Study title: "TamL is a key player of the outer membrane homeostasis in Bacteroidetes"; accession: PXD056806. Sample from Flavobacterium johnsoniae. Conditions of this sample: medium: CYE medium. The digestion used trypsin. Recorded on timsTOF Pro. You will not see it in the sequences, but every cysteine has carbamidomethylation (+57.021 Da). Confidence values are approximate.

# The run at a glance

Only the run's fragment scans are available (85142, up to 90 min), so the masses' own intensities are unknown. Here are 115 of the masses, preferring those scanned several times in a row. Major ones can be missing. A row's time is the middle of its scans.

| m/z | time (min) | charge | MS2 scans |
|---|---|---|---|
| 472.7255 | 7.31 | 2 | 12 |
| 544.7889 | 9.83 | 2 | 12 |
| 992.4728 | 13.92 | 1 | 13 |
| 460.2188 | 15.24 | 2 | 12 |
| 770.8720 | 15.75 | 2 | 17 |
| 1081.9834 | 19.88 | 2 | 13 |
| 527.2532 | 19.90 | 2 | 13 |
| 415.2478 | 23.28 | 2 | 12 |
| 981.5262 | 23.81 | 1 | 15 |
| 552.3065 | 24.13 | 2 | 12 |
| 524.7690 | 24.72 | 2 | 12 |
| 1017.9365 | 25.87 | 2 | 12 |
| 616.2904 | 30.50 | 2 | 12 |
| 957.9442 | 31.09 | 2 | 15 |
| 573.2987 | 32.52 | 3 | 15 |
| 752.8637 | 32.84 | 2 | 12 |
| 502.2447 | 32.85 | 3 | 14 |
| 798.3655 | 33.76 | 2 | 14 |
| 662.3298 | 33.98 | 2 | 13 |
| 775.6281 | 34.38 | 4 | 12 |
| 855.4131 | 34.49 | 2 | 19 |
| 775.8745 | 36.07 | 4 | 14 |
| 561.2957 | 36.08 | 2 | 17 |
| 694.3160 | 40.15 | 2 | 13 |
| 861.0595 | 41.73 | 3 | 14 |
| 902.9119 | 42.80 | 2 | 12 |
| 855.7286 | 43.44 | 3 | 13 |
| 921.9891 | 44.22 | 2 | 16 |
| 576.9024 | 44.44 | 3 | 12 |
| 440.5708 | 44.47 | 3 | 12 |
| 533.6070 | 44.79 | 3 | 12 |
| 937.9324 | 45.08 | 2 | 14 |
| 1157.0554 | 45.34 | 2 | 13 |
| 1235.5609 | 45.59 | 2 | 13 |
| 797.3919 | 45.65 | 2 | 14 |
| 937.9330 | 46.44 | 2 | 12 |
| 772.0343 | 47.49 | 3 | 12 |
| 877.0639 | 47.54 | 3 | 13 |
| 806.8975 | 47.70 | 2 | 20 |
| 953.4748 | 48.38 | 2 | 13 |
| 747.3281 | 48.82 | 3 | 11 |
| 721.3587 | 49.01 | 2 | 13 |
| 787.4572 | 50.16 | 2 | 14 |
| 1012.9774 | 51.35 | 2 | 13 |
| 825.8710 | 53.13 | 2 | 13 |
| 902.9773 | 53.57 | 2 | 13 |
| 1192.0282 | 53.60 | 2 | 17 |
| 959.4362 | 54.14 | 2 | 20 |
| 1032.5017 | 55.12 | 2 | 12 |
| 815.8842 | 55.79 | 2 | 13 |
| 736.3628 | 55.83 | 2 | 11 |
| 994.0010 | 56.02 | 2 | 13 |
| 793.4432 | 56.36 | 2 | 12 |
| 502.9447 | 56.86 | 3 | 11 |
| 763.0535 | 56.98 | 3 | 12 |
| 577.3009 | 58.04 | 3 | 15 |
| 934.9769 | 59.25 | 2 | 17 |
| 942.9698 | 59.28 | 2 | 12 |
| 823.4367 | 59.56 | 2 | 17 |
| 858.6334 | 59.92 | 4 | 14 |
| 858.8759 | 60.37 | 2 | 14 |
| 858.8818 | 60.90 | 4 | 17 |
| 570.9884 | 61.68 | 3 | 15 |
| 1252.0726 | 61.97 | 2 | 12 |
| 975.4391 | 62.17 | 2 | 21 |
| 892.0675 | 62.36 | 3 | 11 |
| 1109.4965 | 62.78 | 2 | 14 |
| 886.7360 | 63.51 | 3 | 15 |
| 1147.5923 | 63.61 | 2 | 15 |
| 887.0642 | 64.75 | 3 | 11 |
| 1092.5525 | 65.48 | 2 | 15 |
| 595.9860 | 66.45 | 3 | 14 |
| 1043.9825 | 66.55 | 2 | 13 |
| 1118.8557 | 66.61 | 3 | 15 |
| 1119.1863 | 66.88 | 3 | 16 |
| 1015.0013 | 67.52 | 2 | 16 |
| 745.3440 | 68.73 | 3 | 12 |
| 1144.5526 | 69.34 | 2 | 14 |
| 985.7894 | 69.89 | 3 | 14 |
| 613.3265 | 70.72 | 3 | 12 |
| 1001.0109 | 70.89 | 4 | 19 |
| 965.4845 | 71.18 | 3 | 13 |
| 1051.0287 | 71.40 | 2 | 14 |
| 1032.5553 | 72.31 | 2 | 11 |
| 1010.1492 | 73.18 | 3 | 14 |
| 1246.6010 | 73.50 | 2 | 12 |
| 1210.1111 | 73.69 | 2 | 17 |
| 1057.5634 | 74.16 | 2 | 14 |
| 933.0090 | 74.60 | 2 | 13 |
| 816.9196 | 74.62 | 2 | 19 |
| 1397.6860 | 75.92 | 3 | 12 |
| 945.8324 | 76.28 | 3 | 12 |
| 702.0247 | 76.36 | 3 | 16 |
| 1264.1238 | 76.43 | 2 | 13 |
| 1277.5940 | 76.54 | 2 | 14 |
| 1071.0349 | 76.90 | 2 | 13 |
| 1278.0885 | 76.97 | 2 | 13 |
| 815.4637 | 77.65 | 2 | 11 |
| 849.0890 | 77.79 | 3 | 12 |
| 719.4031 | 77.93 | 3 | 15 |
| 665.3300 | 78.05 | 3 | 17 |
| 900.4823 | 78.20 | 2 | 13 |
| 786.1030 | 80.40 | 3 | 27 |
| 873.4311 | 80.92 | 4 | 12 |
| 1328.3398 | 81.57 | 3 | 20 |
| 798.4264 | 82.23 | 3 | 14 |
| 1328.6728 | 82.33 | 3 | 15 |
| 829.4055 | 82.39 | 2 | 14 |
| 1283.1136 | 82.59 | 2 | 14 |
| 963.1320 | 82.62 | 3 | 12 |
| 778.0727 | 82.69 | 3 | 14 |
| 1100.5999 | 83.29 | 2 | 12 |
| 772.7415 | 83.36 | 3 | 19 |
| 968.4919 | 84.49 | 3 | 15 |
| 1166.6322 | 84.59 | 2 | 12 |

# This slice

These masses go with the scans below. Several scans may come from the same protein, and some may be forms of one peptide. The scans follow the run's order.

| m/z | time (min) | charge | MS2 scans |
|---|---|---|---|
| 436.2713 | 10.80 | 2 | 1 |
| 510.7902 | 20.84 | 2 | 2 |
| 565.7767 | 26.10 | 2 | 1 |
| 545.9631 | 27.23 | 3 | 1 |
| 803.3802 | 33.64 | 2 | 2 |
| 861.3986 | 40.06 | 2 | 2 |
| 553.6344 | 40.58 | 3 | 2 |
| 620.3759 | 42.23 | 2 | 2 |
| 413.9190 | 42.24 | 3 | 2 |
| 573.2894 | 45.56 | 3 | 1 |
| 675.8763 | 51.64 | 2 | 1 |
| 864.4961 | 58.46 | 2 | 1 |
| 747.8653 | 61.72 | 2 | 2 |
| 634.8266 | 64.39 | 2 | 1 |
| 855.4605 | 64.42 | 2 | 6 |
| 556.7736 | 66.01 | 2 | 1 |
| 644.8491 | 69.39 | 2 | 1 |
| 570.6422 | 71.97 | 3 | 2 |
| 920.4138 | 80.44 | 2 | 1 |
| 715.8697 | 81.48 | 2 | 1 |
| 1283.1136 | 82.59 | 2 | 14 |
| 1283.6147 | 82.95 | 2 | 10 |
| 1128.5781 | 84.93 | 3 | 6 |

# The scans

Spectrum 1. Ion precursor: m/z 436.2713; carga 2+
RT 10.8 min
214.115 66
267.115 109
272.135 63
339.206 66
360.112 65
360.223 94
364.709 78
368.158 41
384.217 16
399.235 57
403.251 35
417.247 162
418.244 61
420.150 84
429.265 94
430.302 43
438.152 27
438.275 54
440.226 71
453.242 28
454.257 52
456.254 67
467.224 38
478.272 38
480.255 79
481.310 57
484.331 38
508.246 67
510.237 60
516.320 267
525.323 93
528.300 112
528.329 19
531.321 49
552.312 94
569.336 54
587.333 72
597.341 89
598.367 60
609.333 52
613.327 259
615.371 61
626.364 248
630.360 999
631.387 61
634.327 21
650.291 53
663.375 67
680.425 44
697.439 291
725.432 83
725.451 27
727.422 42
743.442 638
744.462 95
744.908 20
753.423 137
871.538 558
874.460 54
Sequence: KLNVGGGVK (99%)
Assigned peaks: y4 at 360.223, y5 +G at 417.247, y6 +V at 516.320, y7 +N at 630.360, y8 +L at 743.442, b6 at 569.336, b7 +G at 626.364, b8 +V at 725.432, y7-NH3 at 613.327, b3-NH3 at 339.206, b4-NH3 at 438.275, b6-NH3 at 552.312, b7-NH3 at 609.333, a7 at 598.367, a8 at 697.439, p at 871.538

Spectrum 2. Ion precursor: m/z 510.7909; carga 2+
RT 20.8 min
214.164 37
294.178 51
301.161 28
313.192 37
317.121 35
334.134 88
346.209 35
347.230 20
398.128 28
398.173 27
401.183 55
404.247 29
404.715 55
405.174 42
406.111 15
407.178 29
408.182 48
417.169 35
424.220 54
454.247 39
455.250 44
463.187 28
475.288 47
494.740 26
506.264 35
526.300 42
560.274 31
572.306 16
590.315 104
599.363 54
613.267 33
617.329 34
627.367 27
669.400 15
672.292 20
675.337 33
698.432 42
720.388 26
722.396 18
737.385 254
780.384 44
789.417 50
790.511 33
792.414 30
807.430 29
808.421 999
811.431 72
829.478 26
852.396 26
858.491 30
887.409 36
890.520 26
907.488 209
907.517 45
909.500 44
Sequence: IVAFDAEKK (99%)
Assigned peaks: y3 +EKK at 404.247, y4 +A at 475.288, y5 +D at 590.315, y6 +F at 737.385, y7 +A at 808.421, y7^2+ at 404.715, y8 +V at 907.488, y8^2+ at 454.247, b6 at 617.329, y5-H2O at 572.306, int(AFDA) at 405.174

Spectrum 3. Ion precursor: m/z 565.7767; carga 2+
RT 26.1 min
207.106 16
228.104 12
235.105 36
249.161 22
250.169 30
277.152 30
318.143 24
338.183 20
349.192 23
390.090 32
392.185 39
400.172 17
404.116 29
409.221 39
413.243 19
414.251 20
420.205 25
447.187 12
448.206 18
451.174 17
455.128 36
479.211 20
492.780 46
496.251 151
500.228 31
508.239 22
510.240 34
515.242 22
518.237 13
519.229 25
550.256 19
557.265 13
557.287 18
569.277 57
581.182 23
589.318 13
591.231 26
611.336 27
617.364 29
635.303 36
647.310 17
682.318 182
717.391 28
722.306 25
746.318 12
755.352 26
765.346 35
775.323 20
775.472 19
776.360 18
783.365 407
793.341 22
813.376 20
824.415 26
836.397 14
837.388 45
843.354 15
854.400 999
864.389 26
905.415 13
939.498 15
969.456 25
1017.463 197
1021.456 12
Sequence: LYATDASAYR (99%)
Assigned peaks: y2 +YR at 338.183, y3 +A at 409.221, y4 +S at 496.251, y6 +DA at 682.318, y7 +T at 783.365, y7^2+ at 392.185, y8 +A at 854.400, y9 +Y at 1017.463, b2 +LY at 277.152, b6 at 635.303, y7-H2O at 765.346, y8-H2O at 836.397, y9-H2O^2+ at 500.228, a2 at 249.161, p-NH3^2+ at 557.265

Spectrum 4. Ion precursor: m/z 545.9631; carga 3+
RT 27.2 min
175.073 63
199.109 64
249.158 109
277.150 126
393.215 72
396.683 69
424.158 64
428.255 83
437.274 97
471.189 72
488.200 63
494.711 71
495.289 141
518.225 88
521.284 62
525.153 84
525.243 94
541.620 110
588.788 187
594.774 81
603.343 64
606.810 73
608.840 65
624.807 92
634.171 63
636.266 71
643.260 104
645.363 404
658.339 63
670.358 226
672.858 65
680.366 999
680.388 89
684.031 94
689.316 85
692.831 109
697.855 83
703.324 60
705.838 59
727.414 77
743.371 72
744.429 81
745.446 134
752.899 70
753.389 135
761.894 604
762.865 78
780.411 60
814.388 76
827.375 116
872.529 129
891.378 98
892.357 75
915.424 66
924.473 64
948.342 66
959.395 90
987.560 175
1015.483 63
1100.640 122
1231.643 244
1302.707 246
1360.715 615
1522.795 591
Sequence: IYGSDIDKVNEVRK (99%)
Assigned peaks: y5 at 645.363, y6 +V at 744.429, y7 +K at 872.529, y8 +D at 987.560, y9 +I at 1100.640, y11 +SD at 1302.707, y12^2+ +G at 680.366, y13 +Y at 1522.795, y13^2+ at 761.894, b2 +IY at 277.150, y6-NH3 at 727.414, y7-NH3^2+ at 428.255, y13-H2O^2+ at 752.899, y13-NH3^2+ at 753.389, b5-H2O at 518.225, b12-H2O^2+ at 658.339, a2 at 249.158

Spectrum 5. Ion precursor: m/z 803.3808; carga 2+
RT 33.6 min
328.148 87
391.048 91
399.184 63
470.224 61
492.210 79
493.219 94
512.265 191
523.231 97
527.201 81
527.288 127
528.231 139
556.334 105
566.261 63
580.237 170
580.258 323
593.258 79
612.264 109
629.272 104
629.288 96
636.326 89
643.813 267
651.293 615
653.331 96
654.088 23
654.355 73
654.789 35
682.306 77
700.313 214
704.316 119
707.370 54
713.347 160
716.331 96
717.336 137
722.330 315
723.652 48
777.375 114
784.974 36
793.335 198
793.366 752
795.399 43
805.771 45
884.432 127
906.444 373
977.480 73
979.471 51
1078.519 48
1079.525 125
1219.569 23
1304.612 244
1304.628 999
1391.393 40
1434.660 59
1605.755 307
Sequence: ATEPETAIAAAGTSCR (99%)
Assigned peaks: y4 at 523.231, y5 +G at 580.258, y6 +A at 651.293, y7 +A at 722.330, y8 +A at 793.366, y9 +I at 906.444, y10 +A at 977.480, y11 +T at 1078.519, y13 +PE at 1304.628, y14^2+ +E at 717.336, b4 at 399.184, b5 +E at 528.231, b6 +T at 629.272, b7 +A at 700.313, b9 +IA at 884.432, y7-H2O at 704.316, y13-H2O^2+ at 643.813, b7-H2O at 682.306, b8-H2O at 795.399, p at 1605.755, int(TEP) at 328.148

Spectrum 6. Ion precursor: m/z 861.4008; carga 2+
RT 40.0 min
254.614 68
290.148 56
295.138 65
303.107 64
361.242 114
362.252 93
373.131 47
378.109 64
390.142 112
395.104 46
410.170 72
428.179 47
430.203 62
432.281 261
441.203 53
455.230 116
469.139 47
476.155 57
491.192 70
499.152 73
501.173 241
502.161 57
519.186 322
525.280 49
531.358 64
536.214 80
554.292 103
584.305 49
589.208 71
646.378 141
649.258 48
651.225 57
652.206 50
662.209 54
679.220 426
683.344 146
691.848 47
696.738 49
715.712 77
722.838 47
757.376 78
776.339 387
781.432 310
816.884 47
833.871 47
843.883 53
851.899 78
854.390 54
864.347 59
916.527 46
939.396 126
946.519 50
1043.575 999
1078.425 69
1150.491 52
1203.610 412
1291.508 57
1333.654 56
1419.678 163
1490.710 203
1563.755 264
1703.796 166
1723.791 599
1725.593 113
Sequence: ACASECPSNVDVATLK (99%)
Assigned peaks: y3 +TLK at 361.242, y4 +A at 432.281, y5 +V at 531.358, y6 +D at 646.378, y9 +SNV at 946.519, y10 +P at 1043.575, y11 +C at 1203.610, y13 +SE at 1419.678, y14 +A at 1490.710, b3 +ACA at 303.107, b4 +S at 390.142, b5 +E at 519.186, b6 +C at 679.220, y15-H2O^2+ at 816.884, b5-H2O at 501.173, a5 at 491.192, a6 at 651.225

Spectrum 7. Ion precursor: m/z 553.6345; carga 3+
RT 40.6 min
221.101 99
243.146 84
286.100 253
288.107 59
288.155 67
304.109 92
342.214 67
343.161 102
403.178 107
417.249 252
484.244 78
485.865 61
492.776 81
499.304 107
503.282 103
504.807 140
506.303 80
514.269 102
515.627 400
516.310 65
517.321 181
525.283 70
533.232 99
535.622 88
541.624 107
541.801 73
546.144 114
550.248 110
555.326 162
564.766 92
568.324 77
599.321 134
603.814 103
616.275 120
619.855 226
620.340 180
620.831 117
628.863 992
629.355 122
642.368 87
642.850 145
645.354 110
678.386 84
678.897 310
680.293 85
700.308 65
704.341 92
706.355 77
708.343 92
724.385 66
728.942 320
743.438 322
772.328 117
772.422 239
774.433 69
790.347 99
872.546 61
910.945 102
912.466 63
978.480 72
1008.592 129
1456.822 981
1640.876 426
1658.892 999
Relative to scan 1, this peptide measures about 787.35 Da heavier. Recurring here: scan 1's y5, y6 and y8.
Sequence: DSTVFTHKLNVGGGVK (95%)
Assigned peaks: y5 at 417.249, y6 +V at 516.310, y8 +LN at 743.438, y10 +HK at 1008.592, y10^2+ at 504.807, y11^2+ +T at 555.326, y12^2+ +F at 628.863, y13^2+ +V at 678.386, y14 +T at 1456.822, y15^2+ +S at 772.422, b3 +DST at 304.109, b4 +V at 403.178, b5 +F at 550.248, y4-H2O at 342.214, y12-H2O^2+ at 619.855, y12-NH3^2+ at 620.340, b3-H2O at 286.100, int(STV) at 288.155

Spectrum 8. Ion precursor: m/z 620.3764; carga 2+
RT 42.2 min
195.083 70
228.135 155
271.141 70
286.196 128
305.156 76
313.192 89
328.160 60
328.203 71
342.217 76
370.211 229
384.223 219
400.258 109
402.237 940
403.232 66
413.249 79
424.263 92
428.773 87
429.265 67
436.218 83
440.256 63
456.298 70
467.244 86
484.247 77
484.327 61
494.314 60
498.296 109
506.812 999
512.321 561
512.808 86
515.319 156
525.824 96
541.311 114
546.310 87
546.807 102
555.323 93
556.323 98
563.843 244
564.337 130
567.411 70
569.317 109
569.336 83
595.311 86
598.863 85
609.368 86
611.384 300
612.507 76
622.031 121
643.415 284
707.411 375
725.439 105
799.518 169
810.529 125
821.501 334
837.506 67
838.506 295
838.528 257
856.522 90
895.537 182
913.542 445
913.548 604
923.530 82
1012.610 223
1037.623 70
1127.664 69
Sequence: LNVGGGVKIPTGK (99%)
Assigned peaks: y4 at 402.237, y5 +I at 515.319, y6 +K at 643.415, y8 +GV at 799.518, y8^2+ at 400.258, y9 +G at 856.522, y9^2+ at 428.773, y10 +G at 913.548, y11 +V at 1012.610, y11^2+ at 506.812, y12^2+ +N at 563.843, b2 +LN at 228.135, b4 +VG at 384.223, b8 at 725.439, b9 +I at 838.506, y5-NH3 at 498.296, y10-H2O at 895.537, y12-NH3^2+ at 555.323, b8-H2O at 707.411, b9-NH3 at 821.501, int(NVG) at 271.141, int(NVGG) at 328.160, int(GGVK) at 342.217

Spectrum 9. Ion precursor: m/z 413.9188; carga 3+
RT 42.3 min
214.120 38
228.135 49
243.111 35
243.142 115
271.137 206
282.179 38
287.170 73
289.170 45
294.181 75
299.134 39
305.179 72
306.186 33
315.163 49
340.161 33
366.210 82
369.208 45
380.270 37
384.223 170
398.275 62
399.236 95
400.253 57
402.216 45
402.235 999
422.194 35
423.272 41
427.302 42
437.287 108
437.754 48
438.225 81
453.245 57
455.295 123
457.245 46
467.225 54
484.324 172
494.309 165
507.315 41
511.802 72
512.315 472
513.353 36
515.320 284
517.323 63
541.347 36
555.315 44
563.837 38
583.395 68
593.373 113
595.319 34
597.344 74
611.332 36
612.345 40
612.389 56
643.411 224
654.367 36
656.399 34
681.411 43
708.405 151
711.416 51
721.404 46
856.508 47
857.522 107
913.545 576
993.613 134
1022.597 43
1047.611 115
Same neutral mass as scan 8, at another charge and at about the same time. Recurring here: scan 8's b2, b4, y4, y5, y6, y8^2+, y10 and y12^2+.
Sequence: LNVGGGVKIPTGK (90%); alternatively VNIGGGVKIPTGK (10%)
The evidence is split between these peptides.
Assigned peaks (first sequence): y3 +TGK at 305.179, y4 +P at 402.235, y5 +I at 515.320, y6 +K at 643.411, y8^2+ +GV at 400.253, y10 +GG at 913.545, y12^2+ +NV at 563.837, b2 +LN at 228.135, b4 +VG at 384.223, b7 +GGV at 597.344, y3-H2O at 287.170, y12-NH3^2+ at 555.315, b4-H2O at 366.210, b8-NH3 at 708.405, int(NV) at 214.120, int(GVKI) at 398.275

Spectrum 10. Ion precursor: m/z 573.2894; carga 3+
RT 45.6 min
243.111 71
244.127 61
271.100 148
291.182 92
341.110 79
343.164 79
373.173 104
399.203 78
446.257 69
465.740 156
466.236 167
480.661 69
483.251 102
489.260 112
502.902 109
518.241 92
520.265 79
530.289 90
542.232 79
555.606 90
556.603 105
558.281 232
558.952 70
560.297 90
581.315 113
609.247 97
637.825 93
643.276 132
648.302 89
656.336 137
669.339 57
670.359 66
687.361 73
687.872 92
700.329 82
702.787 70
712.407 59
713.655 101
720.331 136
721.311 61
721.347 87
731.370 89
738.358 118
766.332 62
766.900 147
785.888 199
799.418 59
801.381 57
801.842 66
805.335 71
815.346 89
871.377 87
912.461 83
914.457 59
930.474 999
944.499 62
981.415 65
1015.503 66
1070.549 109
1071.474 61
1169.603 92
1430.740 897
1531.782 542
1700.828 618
Sequence: WTGVDTKPLCAQVDK (99%)
Assigned peaks: y6 at 720.331, y8 +PL at 930.474, y8^2+ at 465.740, y11^2+ +DTK at 637.825, y12^2+ +V at 687.361, y13 +G at 1430.740, y14 +T at 1531.782, y2-H2O at 244.127, y8-H2O at 912.461, int(QVD) at 343.164, int(TGVD) at 373.173, int(PLCAQV) at 669.339

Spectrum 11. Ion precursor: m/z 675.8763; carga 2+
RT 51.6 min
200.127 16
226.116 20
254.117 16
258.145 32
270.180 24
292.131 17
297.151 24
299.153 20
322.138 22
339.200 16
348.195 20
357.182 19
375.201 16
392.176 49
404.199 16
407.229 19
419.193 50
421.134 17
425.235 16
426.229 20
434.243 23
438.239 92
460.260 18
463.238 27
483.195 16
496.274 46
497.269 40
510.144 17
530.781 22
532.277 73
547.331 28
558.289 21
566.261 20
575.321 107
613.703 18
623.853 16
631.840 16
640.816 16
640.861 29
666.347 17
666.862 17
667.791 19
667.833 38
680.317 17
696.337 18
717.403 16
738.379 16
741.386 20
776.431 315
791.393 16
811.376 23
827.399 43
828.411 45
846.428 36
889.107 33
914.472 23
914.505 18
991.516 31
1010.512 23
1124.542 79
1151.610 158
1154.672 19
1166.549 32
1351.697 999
Sequence: AKDFLPQIYQK (90%)
Assigned peaks: y3 +YQK at 438.239, y6 +PQI at 776.431, y9 +DFL at 1151.610, b5 at 575.321, y2-NH3 at 258.145, y10-NH3^2+ at 631.840, b3-H2O at 297.151, b5-NH3 at 558.289, p-H2O^2+ at 666.862, int(LPQ) at 339.200

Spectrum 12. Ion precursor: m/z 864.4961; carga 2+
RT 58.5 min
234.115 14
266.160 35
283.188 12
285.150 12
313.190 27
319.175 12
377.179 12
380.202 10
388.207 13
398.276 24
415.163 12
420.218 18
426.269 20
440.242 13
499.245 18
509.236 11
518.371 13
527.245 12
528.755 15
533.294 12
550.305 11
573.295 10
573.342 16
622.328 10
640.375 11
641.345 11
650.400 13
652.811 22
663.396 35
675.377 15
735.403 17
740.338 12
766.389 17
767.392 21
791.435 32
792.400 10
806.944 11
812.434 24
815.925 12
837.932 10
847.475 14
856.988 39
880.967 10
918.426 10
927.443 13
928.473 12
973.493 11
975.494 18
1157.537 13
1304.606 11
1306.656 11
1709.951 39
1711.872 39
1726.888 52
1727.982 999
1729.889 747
Sequence: HKNLGLNTTVNYILK (90%)
Assigned peaks: y9^2+ at 533.294, b2 +HK at 266.160, b3 +N at 380.202, b5 +LG at 550.305, b6 +L at 663.396, b14^2+ at 791.435
Apparently also in the isolation window: VVNLFTEDHAALTGSR, charge 2, m/z 865.45; its peaks: y4 at 420.218, b4 at 426.269, y7 at 675.377, y8 at 812.434

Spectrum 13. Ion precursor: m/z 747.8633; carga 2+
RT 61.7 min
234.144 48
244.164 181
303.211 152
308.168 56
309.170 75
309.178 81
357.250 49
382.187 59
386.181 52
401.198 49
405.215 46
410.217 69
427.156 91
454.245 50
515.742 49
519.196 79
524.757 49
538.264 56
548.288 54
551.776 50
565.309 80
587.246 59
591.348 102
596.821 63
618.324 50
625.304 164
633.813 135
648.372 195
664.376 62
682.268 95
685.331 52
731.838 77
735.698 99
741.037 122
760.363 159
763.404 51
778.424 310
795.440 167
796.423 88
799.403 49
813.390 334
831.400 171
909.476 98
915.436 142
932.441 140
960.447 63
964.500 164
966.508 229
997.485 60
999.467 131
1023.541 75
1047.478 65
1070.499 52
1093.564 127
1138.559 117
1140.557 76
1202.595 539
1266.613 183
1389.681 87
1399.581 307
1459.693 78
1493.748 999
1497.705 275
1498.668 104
Sequence: DLQDNNFGYALPK (99%)
Assigned peaks: y2 +PK at 244.164, y3 +L at 357.250, y5 +YA at 591.348, y6 +G at 648.372, y7 +F at 795.440, y8 +N at 909.476, y9 +N at 1023.541, y10 +D at 1138.559, y11 +Q at 1266.613, y11^2+ at 633.813, y7-NH3 at 778.424, y11-NH3^2+ at 625.304, b6-H2O at 682.268, int(GYAL) at 405.215

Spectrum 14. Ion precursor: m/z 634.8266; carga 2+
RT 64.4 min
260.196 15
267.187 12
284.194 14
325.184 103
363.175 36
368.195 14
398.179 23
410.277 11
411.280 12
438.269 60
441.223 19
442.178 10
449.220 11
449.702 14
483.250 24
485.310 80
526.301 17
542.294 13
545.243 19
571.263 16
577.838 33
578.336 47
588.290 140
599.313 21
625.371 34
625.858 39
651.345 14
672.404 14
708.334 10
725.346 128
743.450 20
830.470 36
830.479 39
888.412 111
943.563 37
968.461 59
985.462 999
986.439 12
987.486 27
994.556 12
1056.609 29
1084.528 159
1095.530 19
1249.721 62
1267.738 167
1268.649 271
Sequence: ALVPYHFHER (99%)
Assigned peaks: y3 +HER at 441.223, y4 +F at 588.290, y5 +H at 725.346, y5^2+ at 363.175, y6 +Y at 888.412, y7 +P at 985.462, y8 +V at 1084.528, y9^2+ +L at 599.313, b3 +ALV at 284.194, b8^2+ at 483.250, y4-NH3 at 571.263, y5-NH3 at 708.334, b5-H2O at 526.301, p at 1268.649, int(PYH) at 398.179

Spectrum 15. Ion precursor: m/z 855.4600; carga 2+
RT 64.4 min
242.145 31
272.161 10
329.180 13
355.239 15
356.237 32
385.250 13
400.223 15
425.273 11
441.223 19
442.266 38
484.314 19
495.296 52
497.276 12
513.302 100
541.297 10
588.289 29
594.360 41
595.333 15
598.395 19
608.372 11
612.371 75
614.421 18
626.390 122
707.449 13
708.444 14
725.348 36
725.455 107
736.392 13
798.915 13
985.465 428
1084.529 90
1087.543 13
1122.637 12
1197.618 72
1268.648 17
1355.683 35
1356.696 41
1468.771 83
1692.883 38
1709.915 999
Compared with scan 14, this peptide measures about 441.27 Da heavier. Shared peaks include scan 14's y3, y4, y5, y7 and y8. Moved by the same mass: that scan's b3 to 725.455 (b7 here).
Sequence: IQISALVPYHFHER (99%)
Assigned peaks: y3 +HER at 441.223, y4 +F at 588.289, y5 +H at 725.348, y7 +PY at 985.465, y8 +V at 1084.529, y9 +L at 1197.618, y10 +A at 1268.648, y11 +S at 1355.683, y12 +I at 1468.771, y13^2+ +Q at 798.915, b2 +IQ at 242.145, b3 +I at 355.239, b4 +S at 442.266, b5 +A at 513.302, b6 +L at 626.390, b7 +V at 725.455, b10 +PYH at 1122.637, b5-H2O at 495.296, b6-H2O at 608.372, b7-H2O at 707.449, a6 at 598.395, p at 1709.915, int(ISA) at 272.161, int(QIS) at 329.180, y11 iso1 at 1356.696

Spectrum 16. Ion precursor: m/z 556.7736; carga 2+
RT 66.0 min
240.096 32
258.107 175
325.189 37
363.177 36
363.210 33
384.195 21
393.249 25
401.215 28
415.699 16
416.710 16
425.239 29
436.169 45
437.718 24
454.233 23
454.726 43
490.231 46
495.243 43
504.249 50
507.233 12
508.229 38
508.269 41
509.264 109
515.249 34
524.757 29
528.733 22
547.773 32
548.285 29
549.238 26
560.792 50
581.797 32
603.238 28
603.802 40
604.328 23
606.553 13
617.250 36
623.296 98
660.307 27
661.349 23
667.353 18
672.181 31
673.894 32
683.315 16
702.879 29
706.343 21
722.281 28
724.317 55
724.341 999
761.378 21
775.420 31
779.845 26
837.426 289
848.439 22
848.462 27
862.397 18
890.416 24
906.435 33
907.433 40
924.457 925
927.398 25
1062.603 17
Sequence: STSITDFWR (99%)
Assigned peaks: y3 +FWR at 508.269, y4 +D at 623.296, y5 +T at 724.341, y6 +I at 837.426, y7 +S at 924.457, y7-NH3 at 907.433, y8-H2O^2+ at 504.249, b3-H2O at 258.107

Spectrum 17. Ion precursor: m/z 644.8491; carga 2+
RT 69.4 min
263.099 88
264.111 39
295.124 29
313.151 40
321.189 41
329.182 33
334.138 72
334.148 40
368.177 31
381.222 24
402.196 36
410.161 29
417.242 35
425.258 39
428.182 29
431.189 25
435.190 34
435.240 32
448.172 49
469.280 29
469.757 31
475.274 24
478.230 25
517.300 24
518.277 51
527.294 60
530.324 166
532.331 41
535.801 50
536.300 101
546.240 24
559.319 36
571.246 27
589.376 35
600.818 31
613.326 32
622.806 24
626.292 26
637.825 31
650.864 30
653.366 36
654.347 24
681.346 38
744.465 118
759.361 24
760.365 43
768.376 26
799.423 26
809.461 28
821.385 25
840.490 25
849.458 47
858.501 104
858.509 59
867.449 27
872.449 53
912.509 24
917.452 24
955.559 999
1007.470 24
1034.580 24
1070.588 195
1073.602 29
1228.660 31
Sequence: AFDPNTILNVGK (99%)
Assigned peaks: y4 at 417.242, y5 +L at 530.324, y7 +TI at 744.465, y8 +N at 858.501, y9 +P at 955.559, y10 +D at 1070.588, y10^2+ at 535.801, b3 +AFD at 334.138, b4 +P at 431.189, b7 +NTI at 759.361, b8 +L at 872.449, y8-H2O at 840.490, y9-H2O^2+ at 469.280, y11-NH3^2+ at 600.818, int(FD) at 263.099, int(PNT) at 313.151, int(NTI) at 329.182

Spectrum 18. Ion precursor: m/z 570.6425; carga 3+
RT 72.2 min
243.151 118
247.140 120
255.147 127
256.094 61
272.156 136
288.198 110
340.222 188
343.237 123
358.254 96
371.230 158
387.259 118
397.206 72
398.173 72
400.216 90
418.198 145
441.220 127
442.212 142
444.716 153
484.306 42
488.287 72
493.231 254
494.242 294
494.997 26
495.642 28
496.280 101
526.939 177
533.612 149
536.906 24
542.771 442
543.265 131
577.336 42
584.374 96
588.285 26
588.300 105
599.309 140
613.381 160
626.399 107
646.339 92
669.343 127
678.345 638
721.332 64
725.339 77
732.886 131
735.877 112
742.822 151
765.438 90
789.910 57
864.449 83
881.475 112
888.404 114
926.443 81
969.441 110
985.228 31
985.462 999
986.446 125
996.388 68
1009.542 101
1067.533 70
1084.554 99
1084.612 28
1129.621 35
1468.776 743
Same neutral mass as scan 15, in a different charge state, but 8 min later. Recurring here: that scan's b6, y3, y4, y5, y7 and y12.
Sequence: IQISALVPYHFHER (99%)
Assigned peaks: y3 +HER at 441.220, y4 +F at 588.285, y5 +H at 725.339, y6 +Y at 888.404, y6^2+ at 444.716, y7 +P at 985.462, y7^2+ at 493.231, y8^2+ +V at 542.771, y9^2+ +L at 599.309, y11^2+ +SA at 678.345, y12 +I at 1468.776, b6 at 626.399, y11-H2O^2+ at 669.343, y13-H2O^2+ at 789.910, b5-NH3 at 496.280, int(SALV) at 371.230, int(QISA) at 400.216

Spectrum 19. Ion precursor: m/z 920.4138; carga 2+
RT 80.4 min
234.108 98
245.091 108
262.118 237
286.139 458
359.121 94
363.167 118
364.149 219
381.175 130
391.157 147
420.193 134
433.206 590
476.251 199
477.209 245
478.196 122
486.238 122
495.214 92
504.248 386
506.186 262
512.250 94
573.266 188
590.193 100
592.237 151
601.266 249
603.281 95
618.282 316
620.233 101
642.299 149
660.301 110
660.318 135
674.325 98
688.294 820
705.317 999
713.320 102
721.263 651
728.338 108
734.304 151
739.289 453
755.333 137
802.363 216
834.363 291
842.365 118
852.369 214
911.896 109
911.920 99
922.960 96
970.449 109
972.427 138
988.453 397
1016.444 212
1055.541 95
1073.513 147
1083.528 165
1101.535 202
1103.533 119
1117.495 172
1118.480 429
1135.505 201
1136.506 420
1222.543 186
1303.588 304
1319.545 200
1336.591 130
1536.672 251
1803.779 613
Sequence: DGIFANSPWIDENFNT (99%)
Assigned peaks: y2 +NT at 234.108, y3 +F at 381.175, y4 +N at 495.214, y6 +DE at 739.289, y7 +I at 852.369, y9 +PW at 1135.505, y10 +S at 1222.543, y11 +N at 1336.591, b3 +DGI at 286.139, b4 +F at 433.206, b5 +A at 504.248, b6 +N at 618.282, b7 +S at 705.317, b8 +P at 802.363, b9 +W at 988.453, b10 +I at 1101.535, y3-H2O at 363.167, y3-NH3 at 364.149, y4-H2O at 477.209, y4-NH3 at 478.196, y7-H2O at 834.363, y9-H2O at 1117.495, y9-NH3 at 1118.480, y11-NH3 at 1319.545, y13-H2O at 1536.672, b5-H2O at 486.238, b6-NH3 at 601.266, b7-NH3 at 688.294, b9-H2O at 970.449, b10-H2O at 1083.528, a5 at 476.251, p-NH3^2+ at 911.896, int(NF) at 262.118, int(DEN) at 359.121, int(DENF) at 506.186, int(PWID) at 512.250, int(PWIDEN) at 755.333

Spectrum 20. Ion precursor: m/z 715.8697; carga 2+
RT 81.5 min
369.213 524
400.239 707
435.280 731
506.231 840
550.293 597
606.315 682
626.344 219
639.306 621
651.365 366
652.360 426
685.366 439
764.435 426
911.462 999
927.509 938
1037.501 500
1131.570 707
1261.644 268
Sequence: DAIVVQVPDFGDR (40%)
Assigned peaks: y10 at 1131.570, b6 at 626.344

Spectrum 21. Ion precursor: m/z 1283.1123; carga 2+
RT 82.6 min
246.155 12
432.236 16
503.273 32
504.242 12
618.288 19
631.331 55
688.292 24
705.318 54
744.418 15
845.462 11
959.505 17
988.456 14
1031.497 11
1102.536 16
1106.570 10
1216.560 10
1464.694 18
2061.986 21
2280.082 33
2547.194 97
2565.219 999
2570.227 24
Against scan 19, the neutral mass is about 725.40 Da heavier. Shared peaks include scan 19's b5, b6, b7 and b9. Shifted by that mass: scan 19's y2 to 959.505 (y8 here), y3 to 1106.570 (y9 here), y6 to 1464.694 (y12 here), y11 to 2061.986 (y17 here).
Sequence: DGIFANSPWIDENFNTIQAWAR (99%)
Assigned peaks: y2 +AR at 246.155, y3 +W at 432.236, y4 +A at 503.273, y5 +Q at 631.331, y6 +I at 744.418, y7 +T at 845.462, y8 +N at 959.505, y9 +F at 1106.570, y12 +DEN at 1464.694, y17 at 2061.986, y17^2+ at 1031.497, y19 +FA at 2280.082, b5 at 504.242, b6 +N at 618.288, b7 +S at 705.318, b9 +PW at 988.456, b11 +ID at 1216.560, b7-NH3 at 688.292, p at 2565.219

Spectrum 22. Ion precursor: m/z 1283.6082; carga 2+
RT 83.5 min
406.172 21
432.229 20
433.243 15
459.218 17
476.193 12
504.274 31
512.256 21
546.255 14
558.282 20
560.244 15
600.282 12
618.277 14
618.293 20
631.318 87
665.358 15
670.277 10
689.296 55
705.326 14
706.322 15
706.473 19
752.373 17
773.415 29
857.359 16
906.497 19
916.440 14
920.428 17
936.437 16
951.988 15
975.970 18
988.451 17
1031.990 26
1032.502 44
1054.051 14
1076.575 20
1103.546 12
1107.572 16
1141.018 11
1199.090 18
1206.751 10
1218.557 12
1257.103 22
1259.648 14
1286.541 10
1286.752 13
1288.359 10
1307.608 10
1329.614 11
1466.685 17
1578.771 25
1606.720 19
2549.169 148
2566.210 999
Sequence: DGIFANSPWIDENFN(deam)TIQAWAR (45%); alternatively DGIFANSPWIDENFNTIQ(deam)AWAR (35%)
Same sequence; the site is what is uncertain.
Assigned peaks (first sequence): y3 +WAR at 432.229, y9 at 1107.572, y13 at 1578.771, y17^2+ at 1031.990, y19^2+ +FA at 1141.018, b6 at 618.293, b7 +S at 705.326, b9 +PW at 988.451, b14 at 1606.720, b6-H2O at 600.282, p at 2566.210

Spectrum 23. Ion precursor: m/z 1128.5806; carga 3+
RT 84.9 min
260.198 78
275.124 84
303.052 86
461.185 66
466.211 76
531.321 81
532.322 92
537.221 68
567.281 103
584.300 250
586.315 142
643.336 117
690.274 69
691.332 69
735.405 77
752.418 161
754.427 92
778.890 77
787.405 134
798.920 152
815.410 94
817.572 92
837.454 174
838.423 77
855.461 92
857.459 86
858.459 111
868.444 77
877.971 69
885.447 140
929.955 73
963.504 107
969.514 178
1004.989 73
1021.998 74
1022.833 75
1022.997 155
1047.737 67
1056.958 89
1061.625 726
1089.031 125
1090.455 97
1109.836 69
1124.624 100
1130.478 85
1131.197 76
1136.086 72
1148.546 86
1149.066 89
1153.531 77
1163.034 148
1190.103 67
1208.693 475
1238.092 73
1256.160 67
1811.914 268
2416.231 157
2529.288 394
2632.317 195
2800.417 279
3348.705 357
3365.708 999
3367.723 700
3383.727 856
Sequence: EINNLGTINQSFQLGTGSWDFPLVTEYVIK (90%)
Assigned peaks: y2 +IK at 260.198, y6 at 752.418, y9 +PLV at 1061.625, y9^2+ at 531.321, y10 +F at 1208.693, y13^2+ +SWD at 798.920, y15^2+ +TG at 877.971, y16 +G at 1811.914, y22 at 2529.288, y25 +GTI at 2800.417, b5 at 584.300, b8 +GTI at 855.461, b9 +N at 969.514, b24 at 2632.317, y6-NH3 at 735.405, b5-NH3 at 567.281, b8-H2O at 837.454, b8-NH3 at 838.423, p at 3383.727

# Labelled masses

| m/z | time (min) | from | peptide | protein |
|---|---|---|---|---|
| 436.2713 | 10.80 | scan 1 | KLNVGGGVK | Transporter (A0A1M5JLB0) |
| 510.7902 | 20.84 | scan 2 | IVAFDAEKK | D-lactate dehydrogenase (Cytochrome) (A5FAF2) |
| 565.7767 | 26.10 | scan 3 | LYATDASAYR | D-lactate dehydrogenase (Cytochrome) (A5FAF2) |
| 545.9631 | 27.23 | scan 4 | IYGSDIDKVNEVRK | D-lactate dehydrogenase (Cytochrome) (A5FAF2) |
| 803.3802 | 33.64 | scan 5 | ATEPETAIAAAGTSCR | D-lactate dehydrogenase (Cytochrome) (A5FAF2) |
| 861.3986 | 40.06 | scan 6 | ACASECPSNVDVATLK | D-lactate dehydrogenase (Cytochrome) (A5FAF2) |
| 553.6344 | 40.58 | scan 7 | DSTVFTHKLNVGGGVK | Transporter (A0A1M5JLB0) |
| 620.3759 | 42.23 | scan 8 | LNVGGGVKIPTGK | Transporter (A0A1M5JLB0) |
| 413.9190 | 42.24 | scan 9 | LNVGGGVKIPTGK | Transporter (A0A1M5JLB0) |
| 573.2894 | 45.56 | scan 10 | WTGVDTKPLCAQVDK | Tetratricopeptide repeat protein (A0A1M5JEH5) |
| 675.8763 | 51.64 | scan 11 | AKDFLPQIYQK | D-alanyl-lipoteichoic acid acyltransferase DltB, MBOAT superfamily (A0A1M5KVK8) |
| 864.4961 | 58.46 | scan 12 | HKNLGLNTTVNYILK | Transporter (A0A1M5JLB0) |
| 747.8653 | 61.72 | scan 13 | DLQDNNFGYALPK | D-lactate dehydrogenase (Cytochrome) (A5FAF2) |
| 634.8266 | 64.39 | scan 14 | ALVPYHFHER | Transporter (A0A1M5JLB0) |
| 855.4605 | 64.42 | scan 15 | IQISALVPYHFHER | Transporter (A0A1M5JLB0) |
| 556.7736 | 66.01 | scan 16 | STSITDFWR | D-alanyl-lipoteichoic acid acyltransferase DltB, MBOAT superfamily (A0A1M5KVK8) |
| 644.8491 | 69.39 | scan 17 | AFDPNTILNVGK | D-lactate dehydrogenase (Cytochrome) (A5FAF2) |
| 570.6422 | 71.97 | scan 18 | IQISALVPYHFHER | Transporter (A0A1M5JLB0) |
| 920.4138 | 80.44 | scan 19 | DGIFANSPWIDENFNT | Transporter (A0A1M5JLB0) |
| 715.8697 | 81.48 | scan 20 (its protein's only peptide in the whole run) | DAIVVQVPDFGDR (only a guess) | DUF1254 domain-containing protein (A0A1J7CFX0), if the peptide is right (rests on one peptide) |
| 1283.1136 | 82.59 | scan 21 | DGIFANSPWIDENFNTIQAWAR | Transporter (A0A1M5JLB0) |
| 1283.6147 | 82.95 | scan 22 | DGIFANSPWIDENFN(deam)TIQAWAR (only a guess) | Transporter (A0A1M5JLB0), if the peptide is right |
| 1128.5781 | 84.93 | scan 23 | EINNLGTINQSFQLGTGSWDFPLVTEYVIK | Transporter (A0A1M5JLB0) |

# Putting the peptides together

- Scans 1, 7, 8, 9, 12, 14, 15, 18, 19, 21 and 23: 9 peptides of Transporter (SAMN05444388_102590, A0A1M5JLB0). These scans cover residues 77-98, 105-118, 147-167 and 170-214 of its 319 residues. Scan 22 may belong here too.
- Scans 2, 3, 4, 5, 6, 13 and 17: 7 peptides of D-lactate dehydrogenase (Cytochrome) (Fjoh_4811, A5FAF2). These scans cover residues 27-36, 94-102, 362-388, 513-524, 632-647 and 933-948 of its 971 residues.
- Scans 11 and 16: 2 peptides of D-alanyl-lipoteichoic acid acyltransferase DltB, MBOAT superfamily (SAMN05444388_103229, A0A1M5KVK8). These scans cover residues 202-212 and 304-312 of its 560 residues.